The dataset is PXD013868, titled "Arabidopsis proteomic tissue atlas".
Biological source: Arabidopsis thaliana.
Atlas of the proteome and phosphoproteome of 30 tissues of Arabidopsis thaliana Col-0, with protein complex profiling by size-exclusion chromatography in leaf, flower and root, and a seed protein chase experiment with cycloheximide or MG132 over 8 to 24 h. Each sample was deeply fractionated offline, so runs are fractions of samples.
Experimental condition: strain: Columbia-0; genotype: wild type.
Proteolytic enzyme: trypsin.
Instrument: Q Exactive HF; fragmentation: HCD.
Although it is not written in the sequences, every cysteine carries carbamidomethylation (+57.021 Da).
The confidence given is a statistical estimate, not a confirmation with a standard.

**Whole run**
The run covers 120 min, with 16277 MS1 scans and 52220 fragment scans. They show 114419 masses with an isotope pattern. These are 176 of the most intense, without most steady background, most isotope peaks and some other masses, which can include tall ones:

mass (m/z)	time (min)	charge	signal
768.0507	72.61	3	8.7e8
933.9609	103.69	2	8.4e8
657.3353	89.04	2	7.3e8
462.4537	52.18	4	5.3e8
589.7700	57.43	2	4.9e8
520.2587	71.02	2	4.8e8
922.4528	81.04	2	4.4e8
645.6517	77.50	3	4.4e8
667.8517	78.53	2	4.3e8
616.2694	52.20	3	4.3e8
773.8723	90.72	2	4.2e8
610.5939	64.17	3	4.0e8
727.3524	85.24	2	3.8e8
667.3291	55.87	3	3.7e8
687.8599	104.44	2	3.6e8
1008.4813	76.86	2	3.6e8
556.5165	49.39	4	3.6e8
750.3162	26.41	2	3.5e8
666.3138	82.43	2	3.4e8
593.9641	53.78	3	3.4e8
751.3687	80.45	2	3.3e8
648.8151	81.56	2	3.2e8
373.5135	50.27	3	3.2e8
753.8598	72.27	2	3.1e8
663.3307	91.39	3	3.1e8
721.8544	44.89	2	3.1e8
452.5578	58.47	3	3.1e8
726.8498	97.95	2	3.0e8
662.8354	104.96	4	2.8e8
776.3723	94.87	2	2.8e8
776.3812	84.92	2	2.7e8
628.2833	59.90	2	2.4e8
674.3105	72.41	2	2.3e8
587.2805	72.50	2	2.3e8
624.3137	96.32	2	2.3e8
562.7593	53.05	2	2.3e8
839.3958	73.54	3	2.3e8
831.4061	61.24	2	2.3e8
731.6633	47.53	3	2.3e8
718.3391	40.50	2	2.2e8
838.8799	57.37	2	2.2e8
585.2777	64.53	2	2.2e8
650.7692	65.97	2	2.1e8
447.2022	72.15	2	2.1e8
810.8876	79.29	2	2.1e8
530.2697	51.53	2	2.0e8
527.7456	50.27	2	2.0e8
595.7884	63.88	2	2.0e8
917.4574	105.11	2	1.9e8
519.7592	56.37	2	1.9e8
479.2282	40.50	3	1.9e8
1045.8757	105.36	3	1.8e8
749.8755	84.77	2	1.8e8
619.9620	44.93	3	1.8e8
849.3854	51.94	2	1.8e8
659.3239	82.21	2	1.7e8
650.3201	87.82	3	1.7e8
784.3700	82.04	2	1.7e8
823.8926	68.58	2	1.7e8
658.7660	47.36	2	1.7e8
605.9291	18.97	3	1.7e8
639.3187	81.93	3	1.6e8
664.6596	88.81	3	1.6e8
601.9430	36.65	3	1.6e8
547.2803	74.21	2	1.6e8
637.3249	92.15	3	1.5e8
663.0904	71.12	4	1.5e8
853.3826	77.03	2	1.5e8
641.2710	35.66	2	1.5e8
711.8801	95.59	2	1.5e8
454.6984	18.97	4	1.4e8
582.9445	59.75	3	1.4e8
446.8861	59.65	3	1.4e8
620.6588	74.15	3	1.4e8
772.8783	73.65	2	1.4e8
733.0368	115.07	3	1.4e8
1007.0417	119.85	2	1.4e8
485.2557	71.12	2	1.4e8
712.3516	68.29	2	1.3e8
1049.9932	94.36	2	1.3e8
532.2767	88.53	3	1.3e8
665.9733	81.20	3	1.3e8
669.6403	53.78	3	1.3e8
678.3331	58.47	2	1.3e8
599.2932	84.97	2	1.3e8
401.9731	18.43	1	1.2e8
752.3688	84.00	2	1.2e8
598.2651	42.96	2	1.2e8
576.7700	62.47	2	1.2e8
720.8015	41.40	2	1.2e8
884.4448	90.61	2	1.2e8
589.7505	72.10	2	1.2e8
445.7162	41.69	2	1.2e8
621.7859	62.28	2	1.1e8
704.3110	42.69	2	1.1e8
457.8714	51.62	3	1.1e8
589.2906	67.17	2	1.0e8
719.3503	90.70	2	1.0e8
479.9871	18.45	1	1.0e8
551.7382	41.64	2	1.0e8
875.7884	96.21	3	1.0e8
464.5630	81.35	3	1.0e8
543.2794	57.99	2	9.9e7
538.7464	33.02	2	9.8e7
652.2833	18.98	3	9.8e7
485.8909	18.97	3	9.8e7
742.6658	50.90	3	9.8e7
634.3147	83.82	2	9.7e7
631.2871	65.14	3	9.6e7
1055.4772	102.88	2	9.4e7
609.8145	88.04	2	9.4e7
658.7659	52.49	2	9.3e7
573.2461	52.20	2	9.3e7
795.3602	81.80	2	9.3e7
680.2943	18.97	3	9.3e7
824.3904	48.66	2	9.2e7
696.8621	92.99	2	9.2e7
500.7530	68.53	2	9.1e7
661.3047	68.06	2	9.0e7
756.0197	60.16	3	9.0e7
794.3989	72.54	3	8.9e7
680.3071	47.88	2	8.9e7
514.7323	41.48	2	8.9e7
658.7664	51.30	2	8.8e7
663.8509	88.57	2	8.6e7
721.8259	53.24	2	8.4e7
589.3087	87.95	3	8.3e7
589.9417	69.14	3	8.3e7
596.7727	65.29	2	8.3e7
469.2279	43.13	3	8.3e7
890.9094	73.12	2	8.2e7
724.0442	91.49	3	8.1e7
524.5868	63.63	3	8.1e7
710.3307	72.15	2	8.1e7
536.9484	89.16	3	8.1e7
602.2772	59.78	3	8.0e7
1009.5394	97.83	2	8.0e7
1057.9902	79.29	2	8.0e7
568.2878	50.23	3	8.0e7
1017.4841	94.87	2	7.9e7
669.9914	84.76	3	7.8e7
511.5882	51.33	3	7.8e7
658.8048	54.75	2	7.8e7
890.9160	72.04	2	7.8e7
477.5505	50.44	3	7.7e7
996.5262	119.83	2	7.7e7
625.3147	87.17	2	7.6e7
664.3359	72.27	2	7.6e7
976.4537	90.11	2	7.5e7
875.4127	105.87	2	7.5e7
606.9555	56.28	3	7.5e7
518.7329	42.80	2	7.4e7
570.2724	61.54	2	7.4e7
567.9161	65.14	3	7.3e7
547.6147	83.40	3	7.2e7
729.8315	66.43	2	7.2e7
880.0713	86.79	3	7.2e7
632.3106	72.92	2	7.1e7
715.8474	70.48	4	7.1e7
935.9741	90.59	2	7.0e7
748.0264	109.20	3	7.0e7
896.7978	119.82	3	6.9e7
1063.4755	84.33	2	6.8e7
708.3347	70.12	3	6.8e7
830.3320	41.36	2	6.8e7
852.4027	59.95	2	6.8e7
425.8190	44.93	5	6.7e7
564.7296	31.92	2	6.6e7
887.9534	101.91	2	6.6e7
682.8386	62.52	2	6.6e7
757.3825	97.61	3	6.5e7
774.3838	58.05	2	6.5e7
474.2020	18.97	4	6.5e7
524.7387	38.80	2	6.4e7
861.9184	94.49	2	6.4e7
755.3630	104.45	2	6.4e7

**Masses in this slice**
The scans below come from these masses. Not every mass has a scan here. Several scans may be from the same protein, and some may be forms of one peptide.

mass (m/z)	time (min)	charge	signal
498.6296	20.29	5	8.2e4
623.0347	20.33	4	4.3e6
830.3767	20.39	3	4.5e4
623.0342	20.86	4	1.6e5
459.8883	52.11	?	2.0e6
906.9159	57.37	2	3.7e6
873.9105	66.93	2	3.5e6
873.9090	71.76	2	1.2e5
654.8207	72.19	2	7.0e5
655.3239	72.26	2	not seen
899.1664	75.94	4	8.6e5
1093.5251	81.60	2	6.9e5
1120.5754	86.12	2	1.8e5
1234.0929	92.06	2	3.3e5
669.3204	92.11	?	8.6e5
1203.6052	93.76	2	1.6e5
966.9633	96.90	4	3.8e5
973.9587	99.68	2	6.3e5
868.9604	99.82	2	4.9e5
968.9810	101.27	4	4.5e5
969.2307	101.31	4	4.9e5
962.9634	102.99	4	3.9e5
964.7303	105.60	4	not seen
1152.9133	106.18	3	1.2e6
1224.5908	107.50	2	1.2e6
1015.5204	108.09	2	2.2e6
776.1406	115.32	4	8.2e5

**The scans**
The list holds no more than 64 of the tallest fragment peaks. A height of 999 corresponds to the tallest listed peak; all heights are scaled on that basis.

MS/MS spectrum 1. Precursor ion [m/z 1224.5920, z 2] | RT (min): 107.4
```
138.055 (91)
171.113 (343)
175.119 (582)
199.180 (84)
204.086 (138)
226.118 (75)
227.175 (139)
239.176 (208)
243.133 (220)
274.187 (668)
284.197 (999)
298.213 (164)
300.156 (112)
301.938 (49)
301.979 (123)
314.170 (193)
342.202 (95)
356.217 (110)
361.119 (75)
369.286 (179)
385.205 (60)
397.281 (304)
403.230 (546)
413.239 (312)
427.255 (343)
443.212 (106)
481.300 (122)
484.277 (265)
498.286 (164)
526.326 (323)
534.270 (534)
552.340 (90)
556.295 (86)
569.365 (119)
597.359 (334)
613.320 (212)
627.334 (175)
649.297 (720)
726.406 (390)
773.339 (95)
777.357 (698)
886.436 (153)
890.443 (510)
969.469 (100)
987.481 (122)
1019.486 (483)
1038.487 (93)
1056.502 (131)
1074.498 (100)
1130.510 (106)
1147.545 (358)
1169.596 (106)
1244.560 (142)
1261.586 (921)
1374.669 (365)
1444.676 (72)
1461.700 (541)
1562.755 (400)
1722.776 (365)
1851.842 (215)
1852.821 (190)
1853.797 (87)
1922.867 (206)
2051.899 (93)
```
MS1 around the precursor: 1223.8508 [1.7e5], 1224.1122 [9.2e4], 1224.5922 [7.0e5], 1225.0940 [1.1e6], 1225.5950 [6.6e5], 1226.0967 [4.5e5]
Annotated peaks:
m/z 175.119: y1
m/z 274.187: y2
m/z 403.230: y3
m/z 534.270: y4
m/z 649.297: y5
m/z 777.357: y6
m/z 890.443: y7
m/z 1019.486: y8
m/z 1147.545: y9
m/z 1261.586: y10
m/z 1374.669: y11
m/z 1461.700: y12
m/z 1562.755: y13
m/z 1722.776: y14
m/z 1851.842: y15
m/z 1922.867: y16
m/z 2051.899: y17
m/z 171.113: b2
m/z 284.197: b3
m/z 397.281: b4
m/z 526.326: b5
m/z 597.359: b6
m/z 726.406: b7
m/z 886.436: b8
m/z 987.481: b9
m/z 1130.510: y9-NH3
m/z 1244.560: y10-NH3
m/z 1444.676: y12-NH3
m/z 969.469: b9-H2O
m/z 1056.502: b10-H2O
m/z 1169.596: b11-H2O
m/z 369.286: a4
m/z 569.365: a6
m/z 199.180: internal-LL-CO
m/z 227.175: internal-LL
m/z 243.133: internal-LE
m/z 298.213: internal-ALL
m/z 314.170: internal-LEA
m/z 356.217: internal-LLE
m/z 361.119: internal-AEC
m/z 427.255: internal-ALLE
m/z 443.212: internal-LEAE
Assignment: VALLEAECTSLNQELQDMEVR
ID confidence: 0.99
Lower-ranked matches: n/a
Source protein: Golgin candidate 1 (GC1, Q8S8N9)

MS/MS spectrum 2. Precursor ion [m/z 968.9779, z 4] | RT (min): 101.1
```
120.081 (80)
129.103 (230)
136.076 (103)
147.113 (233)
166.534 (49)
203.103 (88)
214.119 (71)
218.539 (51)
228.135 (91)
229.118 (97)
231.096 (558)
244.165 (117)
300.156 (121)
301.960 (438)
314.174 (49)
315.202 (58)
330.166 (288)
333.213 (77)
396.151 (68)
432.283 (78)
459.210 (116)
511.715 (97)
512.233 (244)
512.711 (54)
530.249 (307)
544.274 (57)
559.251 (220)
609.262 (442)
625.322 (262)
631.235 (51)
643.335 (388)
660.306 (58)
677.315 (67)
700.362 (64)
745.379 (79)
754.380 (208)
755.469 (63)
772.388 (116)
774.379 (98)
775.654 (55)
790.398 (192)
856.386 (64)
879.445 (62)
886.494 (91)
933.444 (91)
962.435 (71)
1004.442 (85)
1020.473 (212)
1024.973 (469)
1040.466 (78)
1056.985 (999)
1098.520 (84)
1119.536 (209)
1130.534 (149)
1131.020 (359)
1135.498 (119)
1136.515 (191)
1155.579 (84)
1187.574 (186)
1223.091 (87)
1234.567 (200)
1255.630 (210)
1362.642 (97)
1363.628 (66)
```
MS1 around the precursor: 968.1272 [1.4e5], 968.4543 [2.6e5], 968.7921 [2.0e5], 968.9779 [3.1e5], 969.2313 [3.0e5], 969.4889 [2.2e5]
Annotated peaks:
m/z 147.113: y1
m/z 244.165: y2
m/z 315.202: y3
m/z 933.444: y8
m/z 1020.473: y9
m/z 1119.536: y10
m/z 1255.630: y23^2
m/z 609.262: b6
m/z 511.715: b10^2
m/z 1135.498: b11
m/z 1234.567: b12
m/z 1362.642: b13
m/z 129.103: y1-H2O
m/z 559.251: y5-H2O
Assignment: HADGDIPNDSLVQPSPSLPDKEIEVVVSENLM(ox)DAPK at M+1
ID confidence: 0.85
Lower-ranked matches: something unlisted (0.15)
Source protein: Golgin candidate 1 (GC1, Q8S8N9)

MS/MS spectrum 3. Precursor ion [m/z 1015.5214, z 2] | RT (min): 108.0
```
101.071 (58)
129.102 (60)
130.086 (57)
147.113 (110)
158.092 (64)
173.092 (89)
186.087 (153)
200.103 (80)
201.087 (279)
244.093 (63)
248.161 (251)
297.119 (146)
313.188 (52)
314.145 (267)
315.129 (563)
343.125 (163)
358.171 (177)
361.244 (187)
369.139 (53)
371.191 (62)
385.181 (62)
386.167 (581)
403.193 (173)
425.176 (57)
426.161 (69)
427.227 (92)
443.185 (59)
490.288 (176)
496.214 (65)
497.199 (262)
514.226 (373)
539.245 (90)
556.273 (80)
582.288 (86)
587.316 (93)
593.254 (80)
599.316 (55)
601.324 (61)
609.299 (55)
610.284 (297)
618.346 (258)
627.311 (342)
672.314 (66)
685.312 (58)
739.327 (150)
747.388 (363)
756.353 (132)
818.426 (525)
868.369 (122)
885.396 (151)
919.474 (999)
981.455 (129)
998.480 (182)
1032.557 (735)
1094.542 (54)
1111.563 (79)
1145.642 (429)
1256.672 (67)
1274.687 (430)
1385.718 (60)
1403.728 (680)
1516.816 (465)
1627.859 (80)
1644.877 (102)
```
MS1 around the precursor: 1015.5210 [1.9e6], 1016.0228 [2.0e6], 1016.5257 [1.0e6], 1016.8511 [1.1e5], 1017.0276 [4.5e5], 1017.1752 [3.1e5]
Annotated peaks:
m/z 147.113: y1
m/z 248.161: y2
m/z 361.244: y3
m/z 490.288: y4
m/z 618.346: y5
m/z 747.388: y6
m/z 818.426: y7
m/z 919.474: y8
m/z 1032.557: y9
m/z 1145.642: y10
m/z 1274.687: y11
m/z 1403.728: y12
m/z 1516.816: y13
m/z 1644.877: y14
m/z 201.087: b2
m/z 315.129: b3
m/z 386.167: b4
m/z 514.226: b5
m/z 627.311: b6
m/z 756.353: b7
m/z 885.396: b8
m/z 998.480: b9
m/z 1111.563: b10
m/z 129.102: y1-H2O
m/z 130.086: y1-NH3
m/z 601.324: y5-NH3
m/z 1256.672: y11-H2O
m/z 1385.718: y12-H2O
m/z 297.119: b3-H2O
m/z 369.139: b4-NH3
m/z 496.214: b5-H2O
m/z 497.199: b5-NH3
m/z 609.299: b6-H2O
m/z 610.284: b6-NH3
m/z 739.327: b7-NH3
m/z 868.369: b8-NH3
m/z 981.455: b9-NH3
m/z 1094.542: b10-NH3
m/z 173.092: a2
m/z 358.171: a4
m/z 599.316: a6
m/z 158.092: internal-NA-CO
m/z 186.087: internal-NA
m/z 200.103: internal-AQ
m/z 244.093: internal-EN
m/z 313.188: internal-AQL
m/z 314.145: internal-NAQ
m/z 371.191: internal-QLE
m/z 427.227: internal-NAQL
m/z 101.071: Imm-Q
Assignment: AENAQLEELLTAEQELTK
ID confidence: 0.99
Lower-ranked matches: n/a
Source protein: Golgin candidate 1 (GC1, Q8S8N9)

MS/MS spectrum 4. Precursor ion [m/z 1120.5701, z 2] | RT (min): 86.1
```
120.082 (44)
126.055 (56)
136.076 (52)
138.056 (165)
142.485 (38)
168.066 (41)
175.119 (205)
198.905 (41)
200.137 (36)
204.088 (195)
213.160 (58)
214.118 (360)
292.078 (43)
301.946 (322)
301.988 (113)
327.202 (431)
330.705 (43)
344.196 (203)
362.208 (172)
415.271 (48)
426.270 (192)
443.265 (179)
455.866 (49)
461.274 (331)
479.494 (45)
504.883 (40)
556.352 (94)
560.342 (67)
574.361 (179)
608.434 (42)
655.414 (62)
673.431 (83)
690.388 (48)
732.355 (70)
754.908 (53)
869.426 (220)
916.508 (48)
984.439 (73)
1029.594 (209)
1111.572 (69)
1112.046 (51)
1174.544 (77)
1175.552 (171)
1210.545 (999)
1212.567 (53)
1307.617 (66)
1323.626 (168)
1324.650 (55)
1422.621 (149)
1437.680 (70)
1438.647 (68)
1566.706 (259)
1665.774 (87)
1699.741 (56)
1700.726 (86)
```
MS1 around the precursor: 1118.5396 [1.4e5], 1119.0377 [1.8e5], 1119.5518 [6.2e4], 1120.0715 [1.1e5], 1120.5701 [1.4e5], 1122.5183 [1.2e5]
Annotated peaks:
m/z 175.119: y1
m/z 732.355: y6
m/z 869.426: y7
m/z 984.439: y8
m/z 1210.545: y10
m/z 1323.626: y11
m/z 1437.680: y12
m/z 1566.706: y13
m/z 1665.774: y14
m/z 362.208: b3
m/z 461.274: b4
m/z 574.361: b5
m/z 673.431: b6
m/z 916.508: b8
m/z 1029.594: b9
m/z 344.196: b3-H2O
m/z 443.265: b4-H2O
m/z 556.352: b5-H2O
m/z 655.414: b6-H2O
m/z 1111.572: prec-NH3^2
m/z 213.160: internal-VL
m/z 120.082: Imm-F
Assignment: IFTVLVENLPEDHSNENIR at M+1
ID confidence: 0.90
Lower-ranked matches: n/a

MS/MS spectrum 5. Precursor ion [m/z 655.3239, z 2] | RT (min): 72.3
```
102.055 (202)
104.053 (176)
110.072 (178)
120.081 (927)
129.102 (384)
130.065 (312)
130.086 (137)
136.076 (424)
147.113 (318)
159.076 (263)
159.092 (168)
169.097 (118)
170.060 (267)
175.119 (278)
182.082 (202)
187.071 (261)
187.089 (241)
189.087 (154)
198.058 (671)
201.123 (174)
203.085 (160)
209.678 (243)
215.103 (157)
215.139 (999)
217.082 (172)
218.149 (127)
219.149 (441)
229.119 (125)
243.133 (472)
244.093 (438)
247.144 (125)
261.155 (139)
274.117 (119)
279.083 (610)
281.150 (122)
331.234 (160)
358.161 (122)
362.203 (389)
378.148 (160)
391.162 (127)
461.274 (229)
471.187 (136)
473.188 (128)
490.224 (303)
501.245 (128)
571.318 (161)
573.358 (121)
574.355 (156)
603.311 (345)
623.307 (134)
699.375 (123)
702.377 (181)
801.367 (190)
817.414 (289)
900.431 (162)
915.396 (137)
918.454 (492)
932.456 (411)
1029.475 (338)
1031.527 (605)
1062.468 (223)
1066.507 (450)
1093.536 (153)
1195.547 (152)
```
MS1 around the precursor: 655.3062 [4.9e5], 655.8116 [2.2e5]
Annotated peaks:
m/z 147.113: y1
m/z 261.155: y2
m/z 362.203: y3
m/z 461.274: y4
m/z 574.355: y5
m/z 1066.507: y9
m/z 1195.547: y10
m/z 243.133: b2
m/z 358.161: b3
m/z 473.188: b4
m/z 129.102: y1-H2O
m/z 130.086: y1-NH3
m/z 215.139: a2
m/z 102.055: Imm-E
m/z 120.081: Imm-F
Assignment: LEDDFDIVTNK at M+1
ID confidence: 0.99
Lower-ranked matches: n/a
Source protein: hypothetical protein (AT9943_LOCUS960, A0A7G2DQ29)

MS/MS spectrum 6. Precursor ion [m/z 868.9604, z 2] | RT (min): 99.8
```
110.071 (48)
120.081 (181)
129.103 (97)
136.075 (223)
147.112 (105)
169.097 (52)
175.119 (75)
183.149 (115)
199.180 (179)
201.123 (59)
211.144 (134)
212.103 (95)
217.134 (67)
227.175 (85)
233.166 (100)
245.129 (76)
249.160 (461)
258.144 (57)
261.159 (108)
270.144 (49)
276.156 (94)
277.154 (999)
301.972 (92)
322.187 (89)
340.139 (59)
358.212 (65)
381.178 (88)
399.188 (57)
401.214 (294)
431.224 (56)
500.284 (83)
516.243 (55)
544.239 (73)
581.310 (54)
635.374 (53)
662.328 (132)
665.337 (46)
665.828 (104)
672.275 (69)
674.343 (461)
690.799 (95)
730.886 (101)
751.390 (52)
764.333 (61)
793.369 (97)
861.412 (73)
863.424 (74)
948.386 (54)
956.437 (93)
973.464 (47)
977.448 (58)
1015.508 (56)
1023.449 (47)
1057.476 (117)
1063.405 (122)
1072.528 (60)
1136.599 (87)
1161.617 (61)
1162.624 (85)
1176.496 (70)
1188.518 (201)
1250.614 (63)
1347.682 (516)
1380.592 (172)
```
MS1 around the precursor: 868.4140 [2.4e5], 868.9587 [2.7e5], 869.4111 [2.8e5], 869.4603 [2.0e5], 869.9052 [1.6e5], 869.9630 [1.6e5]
Annotated peaks:
m/z 147.112: y1
m/z 276.156: y2
m/z 635.374: y5
m/z 1136.599: y10
m/z 1250.614: y11
m/z 1347.682: y12
m/z 674.343: y12^2
m/z 730.886: y13^2
m/z 277.154: b2
m/z 129.103: y1-H2O
m/z 258.144: y2-H2O
m/z 665.337: y12-H2O^2
m/z 665.828: y12-NH3^2
m/z 249.160: a2
m/z 199.180: internal-LI-CO
m/z 212.103: internal-PN
m/z 227.175: internal-LI
m/z 233.166: internal-LF-CO
m/z 261.159: internal-LF
m/z 120.081: Imm-F
m/z 136.075: Imm-Y
Assignment: YLIPNGSDELFLVEK
ID confidence: 0.99
Lower-ranked matches: n/a
Source protein: F-box/kelch-repeat protein At1g64840 (At1g64840, Q9XIR1)
Probable second peptide in the scan: LPFPMECLYADPER [z=2] - y1 175.119, b2 211.144, b3 358.212, y3 401.214, y4 516.243, y7 863.424, y8 1023.449, y11 1380.592

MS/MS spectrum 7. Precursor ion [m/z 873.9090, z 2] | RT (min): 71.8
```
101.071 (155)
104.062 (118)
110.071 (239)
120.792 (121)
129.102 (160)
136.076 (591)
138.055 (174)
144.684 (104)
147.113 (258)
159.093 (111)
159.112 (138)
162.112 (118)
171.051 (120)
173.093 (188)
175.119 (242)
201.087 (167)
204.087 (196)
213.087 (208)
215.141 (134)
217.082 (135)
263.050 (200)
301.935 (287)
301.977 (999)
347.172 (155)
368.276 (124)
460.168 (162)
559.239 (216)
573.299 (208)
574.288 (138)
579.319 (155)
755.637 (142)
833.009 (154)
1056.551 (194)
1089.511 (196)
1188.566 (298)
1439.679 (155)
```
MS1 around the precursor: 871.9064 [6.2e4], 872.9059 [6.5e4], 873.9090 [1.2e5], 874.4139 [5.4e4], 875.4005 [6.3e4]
Annotated peaks:
m/z 175.119: y1
m/z 347.172: y3
m/z 1089.511: y10
m/z 1188.566: y11
m/z 460.168: b5
m/z 559.239: b6
m/z 1439.679: b15-H2O
m/z 101.071: Imm-Q
Assignment: SDDAAVVAQESIVDGDR
ID confidence: 0.90
Lower-ranked matches: n/a
Source protein: Golgin candidate 1 (GC1, Q8S8N9)

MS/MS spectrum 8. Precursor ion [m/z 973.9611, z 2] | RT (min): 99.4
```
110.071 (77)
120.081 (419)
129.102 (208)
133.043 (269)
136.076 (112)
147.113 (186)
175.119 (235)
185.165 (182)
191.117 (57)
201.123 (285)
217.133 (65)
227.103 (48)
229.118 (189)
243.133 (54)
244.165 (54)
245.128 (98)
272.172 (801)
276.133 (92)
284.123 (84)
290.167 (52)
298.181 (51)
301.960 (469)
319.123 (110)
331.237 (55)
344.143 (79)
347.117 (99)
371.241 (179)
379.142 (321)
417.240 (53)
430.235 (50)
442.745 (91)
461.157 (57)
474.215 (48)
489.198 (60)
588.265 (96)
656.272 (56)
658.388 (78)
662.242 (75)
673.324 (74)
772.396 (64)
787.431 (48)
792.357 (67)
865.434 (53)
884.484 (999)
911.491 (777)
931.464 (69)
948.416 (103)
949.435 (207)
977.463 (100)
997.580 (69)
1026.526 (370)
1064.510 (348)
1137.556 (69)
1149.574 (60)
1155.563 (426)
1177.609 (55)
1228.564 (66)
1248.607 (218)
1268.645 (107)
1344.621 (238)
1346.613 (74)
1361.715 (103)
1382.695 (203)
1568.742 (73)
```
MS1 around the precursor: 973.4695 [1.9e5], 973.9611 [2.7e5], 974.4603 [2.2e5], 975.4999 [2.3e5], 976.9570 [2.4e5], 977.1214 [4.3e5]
Annotated peaks:
m/z 175.119: y1
m/z 272.172: y2
m/z 371.241: y3
m/z 911.491: y8
m/z 1026.526: y9
m/z 1155.563: y10
m/z 1268.645: y11
m/z 1382.695: y12
m/z 379.142: b3
m/z 792.357: b6
m/z 1137.556: y10-H2O
m/z 662.242: b5-NH3
m/z 191.117: a2
m/z 461.157: internal-CWN
m/z 120.081: Imm-F
m/z 133.043: Imm-C(cam)
Assignment: AFCWNLEDPSENLVPR
ID confidence: 0.99
Lower-ranked matches: n/a
Source protein: Serine/threonine-protein kinase-like protein CCR2 (CCR2, O80963)

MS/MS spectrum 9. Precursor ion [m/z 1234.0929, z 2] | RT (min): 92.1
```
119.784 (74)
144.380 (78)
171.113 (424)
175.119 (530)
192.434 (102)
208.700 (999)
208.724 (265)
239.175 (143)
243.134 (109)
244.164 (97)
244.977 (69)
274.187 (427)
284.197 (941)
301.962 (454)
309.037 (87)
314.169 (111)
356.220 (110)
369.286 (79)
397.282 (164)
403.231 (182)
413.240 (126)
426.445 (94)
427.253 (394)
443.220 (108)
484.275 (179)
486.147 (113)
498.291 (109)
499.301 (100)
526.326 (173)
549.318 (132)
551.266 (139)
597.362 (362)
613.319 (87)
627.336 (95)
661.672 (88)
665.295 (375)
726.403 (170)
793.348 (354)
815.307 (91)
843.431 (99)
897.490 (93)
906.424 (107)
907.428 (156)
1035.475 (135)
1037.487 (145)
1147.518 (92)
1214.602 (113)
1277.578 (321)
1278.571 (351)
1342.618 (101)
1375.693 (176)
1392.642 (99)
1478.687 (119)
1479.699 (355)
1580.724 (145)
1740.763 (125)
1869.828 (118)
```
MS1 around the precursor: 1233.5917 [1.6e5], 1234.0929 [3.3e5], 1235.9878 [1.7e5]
Annotated peaks:
m/z 175.119: y1
m/z 274.187: y2
m/z 403.231: y3
m/z 665.295: y5
m/z 793.348: y6
m/z 906.424: y7
m/z 1035.475: y8
m/z 1277.578: y10
m/z 1147.518: y19^2
m/z 171.113: b2
m/z 284.197: b3
m/z 397.282: b4
m/z 526.326: b5
m/z 597.362: b6
m/z 726.403: b7
m/z 369.286: a4
m/z 243.134: internal-LE
m/z 314.169: internal-LEA
m/z 356.220: internal-LLE
m/z 427.253: internal-ALLE
m/z 907.428: y7 13C
m/z 1278.571: y10 13C
Assignment: VALLEAECTSLNQELQDM(ox)EVR at M+3
ID confidence: 0.85
Lower-ranked matches: VALLEAECTSLN(deam)QELQDM(ox)EVR at M+2 (0.05); VALLEAECTSLNQ(deam)ELQDM(ox)EVR at M+2 (0.05)
The extra dalton could be deamidation or an isotope peak.
Source protein: Golgin candidate 1 (GC1, Q8S8N9)

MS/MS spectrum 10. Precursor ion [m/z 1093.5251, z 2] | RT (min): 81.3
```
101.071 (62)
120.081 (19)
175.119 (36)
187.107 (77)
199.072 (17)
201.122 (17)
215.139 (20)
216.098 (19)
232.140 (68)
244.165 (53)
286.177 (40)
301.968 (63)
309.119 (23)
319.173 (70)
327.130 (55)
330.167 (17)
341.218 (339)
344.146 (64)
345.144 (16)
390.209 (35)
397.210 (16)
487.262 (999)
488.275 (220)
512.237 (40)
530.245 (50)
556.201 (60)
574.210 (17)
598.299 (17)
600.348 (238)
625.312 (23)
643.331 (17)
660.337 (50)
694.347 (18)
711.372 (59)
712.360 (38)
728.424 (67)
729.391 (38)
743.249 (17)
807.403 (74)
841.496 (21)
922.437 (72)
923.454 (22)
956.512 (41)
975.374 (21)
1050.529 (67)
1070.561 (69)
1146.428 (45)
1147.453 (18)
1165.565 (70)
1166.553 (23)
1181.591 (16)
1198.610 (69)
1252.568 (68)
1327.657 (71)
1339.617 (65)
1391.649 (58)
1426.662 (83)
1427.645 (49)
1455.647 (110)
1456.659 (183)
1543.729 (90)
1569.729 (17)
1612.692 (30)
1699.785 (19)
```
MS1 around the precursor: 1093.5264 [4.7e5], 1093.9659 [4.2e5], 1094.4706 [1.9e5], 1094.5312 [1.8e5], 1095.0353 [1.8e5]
Annotated peaks:
m/z 175.119: y1
m/z 232.140: y2
m/z 319.173: y3
m/z 390.209: y4
m/z 487.262: y5
m/z 600.348: y6
m/z 841.496: y8
m/z 956.512: y9
m/z 1070.561: y10
m/z 1198.610: y11
m/z 1327.657: y12
m/z 1543.729: y14
m/z 187.107: b2
m/z 286.177: b3
m/z 530.245: b5
m/z 643.331: b6
m/z 1699.785: b15
m/z 711.372: y7-NH3
m/z 1181.591: y11-NH3
m/z 397.210: b4-H2O
m/z 512.237: b5-H2O
m/z 625.312: b6-H2O
m/z 712.360: b7-H2O
m/z 201.122: internal-LS
m/z 216.098: internal-ASG
m/z 330.167: internal-LSE
m/z 344.146: internal-VED
m/z 101.071: Imm-Q
Assignment: SVVEDLSEEQNDLQLPASGR
ID confidence: 0.90
Lower-ranked matches: n/a
Source protein: Golgin candidate 1 (GC1, Q8S8N9)

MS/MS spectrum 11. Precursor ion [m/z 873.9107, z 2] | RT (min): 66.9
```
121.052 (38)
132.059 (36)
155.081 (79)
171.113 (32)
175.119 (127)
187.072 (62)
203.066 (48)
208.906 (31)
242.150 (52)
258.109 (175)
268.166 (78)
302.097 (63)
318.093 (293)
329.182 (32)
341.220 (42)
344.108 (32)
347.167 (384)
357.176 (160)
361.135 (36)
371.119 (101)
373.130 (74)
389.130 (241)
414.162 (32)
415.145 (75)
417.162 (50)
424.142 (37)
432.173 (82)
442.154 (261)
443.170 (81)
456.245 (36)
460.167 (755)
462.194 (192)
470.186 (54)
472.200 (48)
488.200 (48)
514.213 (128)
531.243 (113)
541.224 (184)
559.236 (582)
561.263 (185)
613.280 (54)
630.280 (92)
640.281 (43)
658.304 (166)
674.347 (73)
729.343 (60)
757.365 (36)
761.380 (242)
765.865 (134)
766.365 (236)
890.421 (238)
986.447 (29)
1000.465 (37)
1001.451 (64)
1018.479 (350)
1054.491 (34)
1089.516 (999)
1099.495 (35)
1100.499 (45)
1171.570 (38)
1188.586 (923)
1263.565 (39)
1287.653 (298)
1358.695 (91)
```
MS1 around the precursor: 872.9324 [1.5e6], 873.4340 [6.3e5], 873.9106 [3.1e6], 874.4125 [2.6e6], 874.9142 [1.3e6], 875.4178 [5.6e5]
The same precursor as scan 7, but 5 min earlier. Shared peaks include scan 7's b5, b6, y1, y3, y10 and y11.
Annotated peaks:
m/z 175.119: y1
m/z 347.167: y3
m/z 462.194: y4
m/z 561.263: y5
m/z 674.347: y6
m/z 761.380: y7
m/z 890.421: y8
m/z 1018.479: y9
m/z 1089.516: y10
m/z 1188.586: y11
m/z 1287.653: y12
m/z 1358.695: y13
m/z 203.066: b2
m/z 318.093: b3
m/z 389.130: b4
m/z 460.167: b5
m/z 559.236: b6
m/z 658.304: b7
m/z 729.343: b8
m/z 986.447: b10
m/z 1000.465: y9-H2O
m/z 1001.451: y9-NH3
m/z 371.119: b4-H2O
m/z 442.154: b5-H2O
m/z 541.224: b6-H2O
m/z 361.135: a4
m/z 432.173: a5
m/z 531.243: a6
m/z 171.113: internal-AV
m/z 187.072: internal-DA
m/z 242.150: internal-AAV
m/z 258.109: internal-QE
m/z 302.097: internal-DDA
m/z 341.220: internal-AAVV
m/z 357.176: internal-DAAV
Assignment: SDDAAVVAQESIVDGDR
ID confidence: 0.99
Lower-ranked matches: n/a
Source protein: Golgin candidate 1 (GC1, Q8S8N9)

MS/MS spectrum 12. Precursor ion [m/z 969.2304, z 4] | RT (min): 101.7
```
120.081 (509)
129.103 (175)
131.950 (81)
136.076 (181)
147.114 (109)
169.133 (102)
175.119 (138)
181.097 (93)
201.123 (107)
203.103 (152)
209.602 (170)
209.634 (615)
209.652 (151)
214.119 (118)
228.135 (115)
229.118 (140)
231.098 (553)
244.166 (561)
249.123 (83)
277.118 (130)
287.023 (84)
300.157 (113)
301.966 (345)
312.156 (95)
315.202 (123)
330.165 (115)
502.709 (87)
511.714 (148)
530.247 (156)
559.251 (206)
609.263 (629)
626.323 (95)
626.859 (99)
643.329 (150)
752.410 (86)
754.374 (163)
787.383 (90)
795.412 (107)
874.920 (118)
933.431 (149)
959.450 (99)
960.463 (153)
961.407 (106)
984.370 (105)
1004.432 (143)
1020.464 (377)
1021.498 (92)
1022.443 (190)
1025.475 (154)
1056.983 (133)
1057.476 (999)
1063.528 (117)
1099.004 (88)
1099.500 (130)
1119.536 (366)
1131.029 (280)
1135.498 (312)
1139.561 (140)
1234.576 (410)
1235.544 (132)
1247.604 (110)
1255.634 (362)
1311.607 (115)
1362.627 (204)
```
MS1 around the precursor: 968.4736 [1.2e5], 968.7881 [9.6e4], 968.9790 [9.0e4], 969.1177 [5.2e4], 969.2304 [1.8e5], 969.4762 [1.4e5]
Annotated peaks:
m/z 147.114: y1
m/z 244.166: y2
m/z 315.202: y3
m/z 933.431: y8
m/z 1020.464: y9
m/z 1119.536: y10
m/z 1255.634: y23^2
m/z 609.263: b6
m/z 511.714: b10^2
m/z 1135.498: b11
m/z 1234.576: b12
m/z 1362.627: b13
m/z 129.103: y1-H2O
m/z 559.251: y5-H2O
m/z 502.709: b10-H2O^2
Assignment: HADGDIPNDSLVQPSPSLPDKEIEVVVSENLM(ox)DAPK at M+2
ID confidence: 0.90
Lower-ranked matches: n/a
Source protein: Golgin candidate 1 (GC1, Q8S8N9)

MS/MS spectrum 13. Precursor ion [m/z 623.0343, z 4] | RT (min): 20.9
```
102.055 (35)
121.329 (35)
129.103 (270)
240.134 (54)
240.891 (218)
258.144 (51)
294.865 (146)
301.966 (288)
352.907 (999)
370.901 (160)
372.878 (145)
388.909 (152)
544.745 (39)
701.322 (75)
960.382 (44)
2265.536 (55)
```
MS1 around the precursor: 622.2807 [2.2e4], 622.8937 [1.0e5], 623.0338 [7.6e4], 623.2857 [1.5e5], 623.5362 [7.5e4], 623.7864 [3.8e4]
Annotated peaks:
m/z 701.322: y12^2
m/z 258.144: b2
m/z 960.382: b9
m/z 544.745: b10^2
m/z 129.103: y1-H2O
m/z 240.134: b2-H2O
m/z 102.055: Imm-E
Assignment: KEESGEGNEKPPETGEEKEEEK
ID confidence: 0.60
Lower-ranked matches: something unlisted (0.40)
Source protein: Heavy metal-associated isoprenylated plant protein 9 (HIPP09, Q9FLU5), if the peptide is right

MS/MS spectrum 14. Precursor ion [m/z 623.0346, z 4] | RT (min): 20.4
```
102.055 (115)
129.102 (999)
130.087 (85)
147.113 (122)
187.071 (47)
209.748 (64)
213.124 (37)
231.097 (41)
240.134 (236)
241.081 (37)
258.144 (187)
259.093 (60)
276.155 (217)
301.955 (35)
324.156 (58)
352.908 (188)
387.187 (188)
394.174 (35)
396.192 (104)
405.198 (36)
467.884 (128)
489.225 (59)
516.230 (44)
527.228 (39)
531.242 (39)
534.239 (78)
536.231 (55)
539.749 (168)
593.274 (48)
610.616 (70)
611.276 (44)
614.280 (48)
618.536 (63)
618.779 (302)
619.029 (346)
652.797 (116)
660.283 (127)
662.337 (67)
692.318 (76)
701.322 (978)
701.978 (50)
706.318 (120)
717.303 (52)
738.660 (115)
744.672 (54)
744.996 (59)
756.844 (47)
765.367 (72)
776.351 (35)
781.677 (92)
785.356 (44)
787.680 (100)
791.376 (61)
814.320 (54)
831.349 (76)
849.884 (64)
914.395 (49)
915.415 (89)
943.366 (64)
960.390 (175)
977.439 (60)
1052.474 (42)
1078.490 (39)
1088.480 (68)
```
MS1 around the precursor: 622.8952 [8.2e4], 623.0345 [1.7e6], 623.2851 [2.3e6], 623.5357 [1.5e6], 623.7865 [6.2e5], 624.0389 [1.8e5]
Annotated peaks:
m/z 147.113: y1
m/z 276.155: y2
m/z 405.198: y3
m/z 534.239: y4
m/z 662.337: y5
m/z 791.376: y6
m/z 396.192: y6^2
m/z 977.439: y8
m/z 489.225: y8^2
m/z 1078.490: y9
m/z 539.749: y9^2
m/z 652.797: y11^2
m/z 701.322: y12^2
m/z 467.884: y12^3
m/z 765.367: y13^2
m/z 915.415: y16^2
m/z 610.616: y16^3
m/z 744.672: y20^3
m/z 787.680: y21^3
m/z 258.144: b2
m/z 387.187: b3
m/z 531.242: b5
m/z 660.283: b6
m/z 717.303: b7
m/z 831.349: b8
m/z 960.390: b9
m/z 1088.480: b10
m/z 593.274: b11^2
m/z 706.318: b13^2
m/z 756.844: b14^2
m/z 785.356: b15^2
m/z 849.884: b16^2
m/z 914.395: b17^2
m/z 738.660: b20^3
m/z 781.677: b21^3
m/z 129.102: y1-H2O
m/z 130.087: y1-NH3
m/z 516.230: y4-H2O
m/z 692.318: y12-H2O^2
m/z 240.134: b2-H2O
m/z 814.320: b8-NH3
m/z 943.366: b9-NH3
m/z 536.231: b10-NH3^2
m/z 776.351: b15-H2O^2
m/z 618.536: prec-H2O^4
m/z 618.779: prec-NH3^4
m/z 187.071: internal-GE
m/z 231.097: internal-ET
m/z 241.081: internal-EE-H2O
m/z 259.093: internal-EE
m/z 324.156: internal-PPE
m/z 102.055: Imm-E
m/z 619.029: prec-NH3^4 13C
Assignment: KEESGEGNEKPPETGEEKEEEK
ID confidence: 0.99
Lower-ranked matches: n/a
Source protein: Heavy metal-associated isoprenylated plant protein 9 (HIPP09, Q9FLU5)

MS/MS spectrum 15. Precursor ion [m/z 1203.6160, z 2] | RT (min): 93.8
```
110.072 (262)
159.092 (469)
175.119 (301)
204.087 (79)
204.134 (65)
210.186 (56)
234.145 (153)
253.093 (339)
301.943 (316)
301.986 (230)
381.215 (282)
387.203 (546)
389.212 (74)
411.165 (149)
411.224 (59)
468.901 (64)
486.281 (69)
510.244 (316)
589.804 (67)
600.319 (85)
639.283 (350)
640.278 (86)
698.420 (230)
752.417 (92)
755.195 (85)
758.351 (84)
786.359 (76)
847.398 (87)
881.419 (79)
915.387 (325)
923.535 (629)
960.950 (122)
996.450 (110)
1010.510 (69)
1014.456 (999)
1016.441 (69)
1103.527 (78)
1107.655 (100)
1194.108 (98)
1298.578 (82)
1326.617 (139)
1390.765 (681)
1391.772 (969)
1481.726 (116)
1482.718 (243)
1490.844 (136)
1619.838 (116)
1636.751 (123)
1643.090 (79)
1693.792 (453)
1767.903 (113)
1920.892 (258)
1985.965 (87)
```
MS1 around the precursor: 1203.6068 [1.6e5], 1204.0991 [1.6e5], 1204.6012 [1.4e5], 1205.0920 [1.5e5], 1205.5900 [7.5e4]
Annotated peaks:
m/z 175.119: y1
m/z 389.212: y3
m/z 698.420: y6
m/z 923.535: y8
m/z 1107.655: y10
m/z 1390.765: y13
m/z 253.093: b2
m/z 411.165: b4
m/z 639.283: b6
m/z 915.387: b8
m/z 1014.456: b9
m/z 996.450: b9-H2O
m/z 640.278: b12-H2O^2
m/z 1194.108: prec-NH3^2
m/z 110.072: Imm-H
m/z 1391.772: y13 13C
Assignment: HDGTVEFEVPADAIPQPIVVDR at M+2
ID confidence: 0.90
Lower-ranked matches: n/a
Source protein: Sterol 3-beta-glucosyltransferase UGT80A2 (UGT80A2, Q9M8Z7)

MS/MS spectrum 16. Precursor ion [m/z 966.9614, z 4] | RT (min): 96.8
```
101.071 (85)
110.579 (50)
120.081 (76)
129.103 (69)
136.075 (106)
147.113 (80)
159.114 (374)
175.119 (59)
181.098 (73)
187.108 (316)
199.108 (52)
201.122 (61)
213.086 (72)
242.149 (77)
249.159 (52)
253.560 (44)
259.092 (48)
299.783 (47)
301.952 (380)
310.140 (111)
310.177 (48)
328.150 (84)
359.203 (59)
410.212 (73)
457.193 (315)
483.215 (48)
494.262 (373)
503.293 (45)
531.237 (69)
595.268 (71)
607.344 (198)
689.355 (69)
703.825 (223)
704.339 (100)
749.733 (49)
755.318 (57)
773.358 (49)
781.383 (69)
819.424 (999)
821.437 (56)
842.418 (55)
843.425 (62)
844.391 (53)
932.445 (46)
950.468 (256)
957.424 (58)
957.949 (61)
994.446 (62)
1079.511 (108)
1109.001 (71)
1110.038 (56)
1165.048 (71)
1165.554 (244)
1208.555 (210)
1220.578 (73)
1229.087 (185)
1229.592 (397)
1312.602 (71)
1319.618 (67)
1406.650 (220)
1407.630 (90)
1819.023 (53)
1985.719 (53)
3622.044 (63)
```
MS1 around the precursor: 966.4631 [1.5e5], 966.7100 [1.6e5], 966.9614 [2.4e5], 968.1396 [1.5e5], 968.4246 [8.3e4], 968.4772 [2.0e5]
Annotated peaks:
m/z 147.113: y1
m/z 310.177: y2
m/z 199.108: y3^2
m/z 494.262: y4
m/z 607.344: y5
m/z 819.424: y7
m/z 410.212: y7^2
m/z 950.468: y8
m/z 1079.511: y9
m/z 1208.555: y10
m/z 1406.650: y12
m/z 703.825: y12^2
m/z 187.108: b2
m/z 1220.578: b11
m/z 781.383: b15^2
m/z 1165.048: b22^2
m/z 1229.087: b23^2
m/z 129.103: y1-H2O
m/z 932.445: y8-H2O
m/z 1319.618: b25-NH3^2
m/z 159.114: a2
m/z 213.086: internal-PD
m/z 242.149: internal-IQ
m/z 259.092: internal-EE
m/z 310.140: internal-PTE-H2O
m/z 328.150: internal-PTE
m/z 457.193: internal-PTEE
m/z 101.071: Imm-Q
m/z 120.081: Imm-F
m/z 136.075: Imm-Y
m/z 1165.554: b22^2 13C
m/z 1229.592: b23^2 13C
Assignment: SVVGDLTHTYFVGNAPMAHM(ox)AIQPTEEMPDLPSYK at M+2
ID confidence: 0.45
Lower-ranked matches: SVVGDLTHTYFVGNAPM(ox)AHMAIQPTEEMPDLPSYK at M+2 (0.40); something unlisted (0.15)
The peaks do not settle the modification site.
Source protein: Large ribosomal subunit protein mL46 (Q9MA21)

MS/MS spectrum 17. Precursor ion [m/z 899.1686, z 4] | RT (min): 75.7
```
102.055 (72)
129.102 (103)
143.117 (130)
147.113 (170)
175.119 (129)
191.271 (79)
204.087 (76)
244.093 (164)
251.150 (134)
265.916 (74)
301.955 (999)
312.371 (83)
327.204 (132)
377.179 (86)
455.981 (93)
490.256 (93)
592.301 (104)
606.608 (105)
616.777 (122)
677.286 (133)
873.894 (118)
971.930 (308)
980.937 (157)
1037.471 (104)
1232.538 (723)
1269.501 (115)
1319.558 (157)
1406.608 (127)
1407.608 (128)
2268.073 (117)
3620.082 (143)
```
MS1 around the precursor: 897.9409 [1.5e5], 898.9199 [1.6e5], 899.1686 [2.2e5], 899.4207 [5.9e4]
Annotated peaks: none
Assignment: unassigned

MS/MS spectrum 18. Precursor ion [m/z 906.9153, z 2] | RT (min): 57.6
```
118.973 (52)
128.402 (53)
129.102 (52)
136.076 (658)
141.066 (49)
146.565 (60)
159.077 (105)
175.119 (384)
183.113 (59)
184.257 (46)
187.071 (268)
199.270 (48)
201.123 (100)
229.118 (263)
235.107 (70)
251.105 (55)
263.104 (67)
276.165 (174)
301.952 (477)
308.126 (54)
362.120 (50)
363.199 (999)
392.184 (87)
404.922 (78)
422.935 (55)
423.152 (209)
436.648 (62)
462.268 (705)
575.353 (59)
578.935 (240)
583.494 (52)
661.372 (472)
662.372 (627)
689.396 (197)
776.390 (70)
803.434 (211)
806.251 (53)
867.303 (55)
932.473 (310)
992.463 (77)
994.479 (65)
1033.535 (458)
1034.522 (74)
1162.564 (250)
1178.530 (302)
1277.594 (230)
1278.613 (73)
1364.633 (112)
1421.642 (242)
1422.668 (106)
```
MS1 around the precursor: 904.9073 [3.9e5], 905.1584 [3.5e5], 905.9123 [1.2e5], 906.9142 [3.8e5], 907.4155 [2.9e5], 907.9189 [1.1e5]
Annotated peaks:
m/z 175.119: y1
m/z 276.165: y2
m/z 363.199: y3
m/z 462.268: y4
m/z 575.353: y5
m/z 689.396: y6
m/z 803.434: y7
m/z 932.473: y8
m/z 1033.535: y9
m/z 1162.564: y10
m/z 1277.594: y11
m/z 1364.633: y12
m/z 1421.642: y13
m/z 229.118: b2
m/z 392.184: b3
m/z 201.123: a2
m/z 308.126: internal-YGS
m/z 423.152: internal-DYGS
m/z 136.076: Imm-Y
Assignment: IDYGSDETENNIVSTR
ID confidence: 0.99
Lower-ranked matches: n/a
Source protein: hypothetical protein (AT9943_LOCUS6242, A0A7G2E8P3)

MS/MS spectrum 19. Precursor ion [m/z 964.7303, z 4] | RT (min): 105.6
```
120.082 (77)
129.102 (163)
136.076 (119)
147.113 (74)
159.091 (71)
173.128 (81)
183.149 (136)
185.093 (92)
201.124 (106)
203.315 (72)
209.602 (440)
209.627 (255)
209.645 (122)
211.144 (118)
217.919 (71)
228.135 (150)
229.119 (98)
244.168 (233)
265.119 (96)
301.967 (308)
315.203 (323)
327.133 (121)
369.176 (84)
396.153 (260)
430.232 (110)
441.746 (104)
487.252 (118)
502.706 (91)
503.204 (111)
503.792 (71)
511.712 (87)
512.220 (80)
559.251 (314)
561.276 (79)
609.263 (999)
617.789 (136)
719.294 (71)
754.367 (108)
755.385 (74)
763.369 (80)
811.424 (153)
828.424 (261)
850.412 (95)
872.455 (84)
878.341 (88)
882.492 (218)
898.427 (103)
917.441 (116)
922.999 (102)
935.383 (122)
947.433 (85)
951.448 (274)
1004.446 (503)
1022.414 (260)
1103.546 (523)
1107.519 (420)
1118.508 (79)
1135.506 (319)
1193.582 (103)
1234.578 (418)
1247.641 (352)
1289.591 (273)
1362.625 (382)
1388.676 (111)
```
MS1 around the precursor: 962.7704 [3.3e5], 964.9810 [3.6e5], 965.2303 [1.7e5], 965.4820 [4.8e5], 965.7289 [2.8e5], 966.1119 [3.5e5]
Annotated peaks:
m/z 147.113: y1
m/z 244.168: y2
m/z 315.203: y3
m/z 430.232: y4
m/z 561.276: y5
m/z 917.441: y8
m/z 1103.546: y10
m/z 1247.641: y23^2
m/z 609.263: b6
m/z 935.383: b9
m/z 1022.414: b10
m/z 511.712: b10^2
m/z 1135.506: b11
m/z 1234.578: b12
m/z 617.789: b12^2
m/z 1362.625: b13
m/z 129.102: y1-H2O
m/z 828.424: y15-NH3^2
m/z 502.706: b10-H2O^2
m/z 503.204: b10-NH3^2
m/z 559.251: b11-H2O^2
m/z 173.128: internal-SL-CO
m/z 183.149: internal-IP-CO
m/z 185.093: internal-PS
m/z 201.124: internal-SL
m/z 211.144: internal-IP
m/z 228.135: internal-VQ
m/z 229.119: internal-DI
m/z 327.133: internal-PND
m/z 369.176: internal-PSPS
Assignment: HADGDIPNDSLVQPSPSLPDKEIEVVVSENLMDAPK
ID confidence: 0.90
Lower-ranked matches: n/a
Source protein: Golgin candidate 1 (GC1, Q8S8N9)

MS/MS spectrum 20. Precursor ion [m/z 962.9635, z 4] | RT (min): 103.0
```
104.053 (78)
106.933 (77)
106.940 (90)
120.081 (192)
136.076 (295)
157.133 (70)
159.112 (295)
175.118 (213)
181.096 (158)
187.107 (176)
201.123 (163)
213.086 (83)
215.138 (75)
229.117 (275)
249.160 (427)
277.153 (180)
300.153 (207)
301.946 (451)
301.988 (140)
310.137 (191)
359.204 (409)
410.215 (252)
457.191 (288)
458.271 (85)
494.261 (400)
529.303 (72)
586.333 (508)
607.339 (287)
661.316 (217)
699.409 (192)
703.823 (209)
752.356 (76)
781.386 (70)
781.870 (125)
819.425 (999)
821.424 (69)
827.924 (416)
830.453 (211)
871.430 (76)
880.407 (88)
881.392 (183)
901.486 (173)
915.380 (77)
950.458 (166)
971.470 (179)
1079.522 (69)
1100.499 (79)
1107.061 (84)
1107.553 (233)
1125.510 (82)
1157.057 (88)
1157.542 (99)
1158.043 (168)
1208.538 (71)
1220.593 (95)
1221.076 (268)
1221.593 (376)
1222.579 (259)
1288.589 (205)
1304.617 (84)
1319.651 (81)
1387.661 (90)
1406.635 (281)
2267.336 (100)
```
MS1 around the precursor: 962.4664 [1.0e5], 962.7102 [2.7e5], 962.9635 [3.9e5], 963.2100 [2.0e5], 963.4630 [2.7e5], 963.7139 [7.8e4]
Annotated peaks:
m/z 494.261: y4
m/z 607.339: y5
m/z 819.425: y7
m/z 410.215: y7^2
m/z 950.458: y8
m/z 1079.522: y9
m/z 1208.538: y10
m/z 1406.635: y12
m/z 703.823: y12^2
m/z 1387.661: y25^2
m/z 187.107: b2
m/z 1220.593: b11
m/z 1319.651: b12
m/z 781.386: b15^2
m/z 1100.499: b21^2
m/z 1157.057: b22^2
m/z 1221.076: b23^2
m/z 159.112: a2
m/z 457.191: internal-PTEE
m/z 104.053: Imm-M
m/z 120.081: Imm-F
m/z 136.076: Imm-Y
m/z 1221.593: b11 13C
Assignment: SVVGDLTHTYFVGNAPMAHMAIQPTEEMPDLPSYK at M+2
ID confidence: 0.90
Lower-ranked matches: n/a
Source protein: Large ribosomal subunit protein mL46 (Q9MA21)

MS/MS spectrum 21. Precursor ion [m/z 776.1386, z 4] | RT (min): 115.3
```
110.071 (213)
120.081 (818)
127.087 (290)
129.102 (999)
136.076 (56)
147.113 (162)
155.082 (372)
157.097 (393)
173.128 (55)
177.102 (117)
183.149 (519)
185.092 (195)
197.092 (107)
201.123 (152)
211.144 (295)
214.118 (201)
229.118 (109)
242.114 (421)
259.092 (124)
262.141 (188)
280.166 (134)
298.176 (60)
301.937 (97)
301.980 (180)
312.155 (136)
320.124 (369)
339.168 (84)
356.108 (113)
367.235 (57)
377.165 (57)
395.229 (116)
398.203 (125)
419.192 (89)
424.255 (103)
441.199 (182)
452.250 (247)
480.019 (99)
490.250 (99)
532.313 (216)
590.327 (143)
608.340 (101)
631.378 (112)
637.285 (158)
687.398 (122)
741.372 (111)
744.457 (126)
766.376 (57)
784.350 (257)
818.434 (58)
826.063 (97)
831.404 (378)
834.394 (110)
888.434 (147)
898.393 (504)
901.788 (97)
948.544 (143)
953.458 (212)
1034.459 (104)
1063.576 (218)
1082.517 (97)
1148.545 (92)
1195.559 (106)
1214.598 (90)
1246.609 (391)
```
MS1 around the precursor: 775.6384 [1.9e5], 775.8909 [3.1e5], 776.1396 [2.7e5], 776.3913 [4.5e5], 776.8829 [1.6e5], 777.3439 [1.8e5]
Annotated peaks:
m/z 147.113: y1
m/z 262.141: y2
m/z 377.165: y3
m/z 490.250: y4
m/z 637.285: y5
m/z 784.350: y6
m/z 898.393: y7
m/z 1082.517: y9
m/z 1148.545: y19^2
m/z 1246.609: y21^2
m/z 831.404: y21^3
m/z 157.097: b2
m/z 214.118: b3
m/z 398.203: b5
m/z 608.340: b7
m/z 834.394: y7-CH4SO
m/z 1214.598: y21-CH4SO^2
m/z 590.327: b7-H2O
m/z 129.102: a2
m/z 127.087: internal-GP-CO
m/z 155.082: internal-GP
m/z 173.128: internal-SL-CO
m/z 183.149: internal-PI-CO
m/z 185.092: internal-PS
m/z 201.123: internal-SL
m/z 211.144: internal-PI
m/z 229.118: internal-LD
m/z 242.114: internal-GPS
m/z 280.166: internal-SPI-H2O
m/z 298.176: internal-SPI
m/z 312.155: internal-PVD
m/z 339.168: internal-GPSP
m/z 395.229: internal-PSPI
m/z 441.199: internal-PVDE
m/z 110.071: Imm-H
m/z 120.081: Imm-F
Assignment: GVGPSPIPVDEFSLHKLEDAINFM(ox)LDDK at M+2
ID confidence: 0.90
Lower-ranked matches: n/a
Source protein: Sterol 3-beta-glucosyltransferase UGT80A2 (UGT80A2, Q9M8Z7)

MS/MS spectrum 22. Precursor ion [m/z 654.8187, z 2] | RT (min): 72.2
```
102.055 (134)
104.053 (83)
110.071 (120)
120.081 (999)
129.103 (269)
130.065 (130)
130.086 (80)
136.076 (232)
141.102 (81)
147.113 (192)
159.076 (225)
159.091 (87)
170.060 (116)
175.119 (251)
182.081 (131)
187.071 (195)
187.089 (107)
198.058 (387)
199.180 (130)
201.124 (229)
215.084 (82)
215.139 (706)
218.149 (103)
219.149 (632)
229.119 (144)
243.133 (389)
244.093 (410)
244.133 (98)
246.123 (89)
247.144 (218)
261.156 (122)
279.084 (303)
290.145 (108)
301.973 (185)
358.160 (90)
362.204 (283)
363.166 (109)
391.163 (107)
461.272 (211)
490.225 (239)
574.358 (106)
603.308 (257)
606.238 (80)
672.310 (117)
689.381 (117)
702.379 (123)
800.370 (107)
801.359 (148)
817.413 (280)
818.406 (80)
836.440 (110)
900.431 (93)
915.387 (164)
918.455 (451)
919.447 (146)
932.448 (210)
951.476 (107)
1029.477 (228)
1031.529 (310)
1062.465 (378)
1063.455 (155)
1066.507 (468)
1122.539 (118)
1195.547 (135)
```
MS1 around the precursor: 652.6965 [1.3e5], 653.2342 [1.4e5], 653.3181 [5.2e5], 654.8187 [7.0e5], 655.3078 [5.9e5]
Annotated peaks:
m/z 147.113: y1
m/z 261.156: y2
m/z 362.204: y3
m/z 461.272: y4
m/z 574.358: y5
m/z 689.381: y6
m/z 836.440: y7
m/z 951.476: y8
m/z 1066.507: y9
m/z 1195.547: y10
m/z 243.133: b2
m/z 358.160: b3
m/z 129.103: y1-H2O
m/z 130.086: y1-NH3
m/z 244.133: y2-NH3
m/z 215.139: a2
m/z 102.055: Imm-E
m/z 120.081: Imm-F
Assignment: LEDDFDIVTNK
ID confidence: 0.99
Lower-ranked matches: n/a
Source protein: hypothetical protein (AT9943_LOCUS960, A0A7G2DQ29)
Probable second peptide in the scan: DAGFTDVIAEDR [z=2] - y1 175.119, b2 187.071, b3 244.093, y2 290.145, b4 391.163, y4 490.225, y5 603.308, y6 702.379, y8 918.455, y10 1122.539

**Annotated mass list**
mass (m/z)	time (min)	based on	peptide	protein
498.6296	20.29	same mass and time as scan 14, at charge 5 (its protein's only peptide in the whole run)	KEESGEGNEKPPETGEEKEEEK	HIPP09 (rests on one peptide)
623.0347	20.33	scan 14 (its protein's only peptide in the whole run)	KEESGEGNEKPPETGEEKEEEK	HIPP09 (rests on one peptide)
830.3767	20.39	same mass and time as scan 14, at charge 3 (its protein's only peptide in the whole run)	KEESGEGNEKPPETGEEKEEEK	HIPP09 (rests on one peptide)
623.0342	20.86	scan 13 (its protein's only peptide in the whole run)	KEESGEGNEKPPETGEEKEEEK (uncertain)	HIPP09, if the peptide is right (rests on one peptide)
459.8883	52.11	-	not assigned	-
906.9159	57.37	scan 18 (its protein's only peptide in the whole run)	IDYGSDETENNIVSTR	hypothetical protein (A0A7G2E8P3) (rests on one peptide)
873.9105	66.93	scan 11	SDDAAVVAQESIVDGDR	GC1
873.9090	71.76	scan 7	SDDAAVVAQESIVDGDR	GC1
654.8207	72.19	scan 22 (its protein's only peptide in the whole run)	LEDDFDIVTNK	hypothetical protein (A0A7G2DQ29) (rests on one peptide)
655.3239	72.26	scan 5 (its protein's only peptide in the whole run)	LEDDFDIVTNK at M+1	hypothetical protein (A0A7G2DQ29) (rests on one peptide)
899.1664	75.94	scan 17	not assigned	-
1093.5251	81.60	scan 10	SVVEDLSEEQNDLQLPASGR	GC1
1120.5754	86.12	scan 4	IFTVLVENLPEDHSNENIR at M+1	-
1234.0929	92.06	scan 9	VALLEAECTSLNQELQDM(ox)EVR at M+3	GC1
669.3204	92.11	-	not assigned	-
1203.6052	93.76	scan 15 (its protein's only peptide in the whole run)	HDGTVEFEVPADAIPQPIVVDR at M+2	UGT80A2 (rests on one peptide)
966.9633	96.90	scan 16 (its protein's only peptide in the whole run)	SVVGDLTHTYFVGNAPMAHM(ox)AIQPTEEMPDLPSYK at M+2 (site uncertain)	Large ribosomal subunit protein mL46 (Q9MA21) (rests on one peptide)
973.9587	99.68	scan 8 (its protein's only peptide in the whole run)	AFCWNLEDPSENLVPR	CCR2 (rests on one peptide)
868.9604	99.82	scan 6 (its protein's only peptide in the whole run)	YLIPNGSDELFLVEK	At1g64840 (rests on one peptide)
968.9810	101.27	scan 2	HADGDIPNDSLVQPSPSLPDKEIEVVVSENLM(ox)DAPK at M+1	GC1
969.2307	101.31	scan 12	HADGDIPNDSLVQPSPSLPDKEIEVVVSENLM(ox)DAPK at M+2	GC1
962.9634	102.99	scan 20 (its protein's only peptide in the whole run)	SVVGDLTHTYFVGNAPMAHMAIQPTEEMPDLPSYK at M+2	Large ribosomal subunit protein mL46 (Q9MA21) (rests on one peptide)
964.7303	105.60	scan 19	HADGDIPNDSLVQPSPSLPDKEIEVVVSENLMDAPK	GC1
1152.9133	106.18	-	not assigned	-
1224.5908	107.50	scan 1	VALLEAECTSLNQELQDMEVR	GC1
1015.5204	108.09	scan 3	AENAQLEELLTAEQELTK	GC1
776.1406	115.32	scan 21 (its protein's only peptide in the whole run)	GVGPSPIPVDEFSLHKLEDAINFM(ox)LDDK at M+2	UGT80A2 (rests on one peptide)

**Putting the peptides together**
- Scans 1, 2, 3, 7, 9, 10, 11, 12 and 19: 5 peptides of Golgin candidate 1 (GC1, Q8S8N9). These scans cover residues 21-40, 126-142, 147-182, 301-318 and 466-486 of its 707 residues.
- Scans 15 and 21: 2 peptides of Sterol 3-beta-glucosyltransferase UGT80A2 (UGT80A2, Q9M8Z7). These scans cover residues 148-169 and 554-581 of its 637 residues.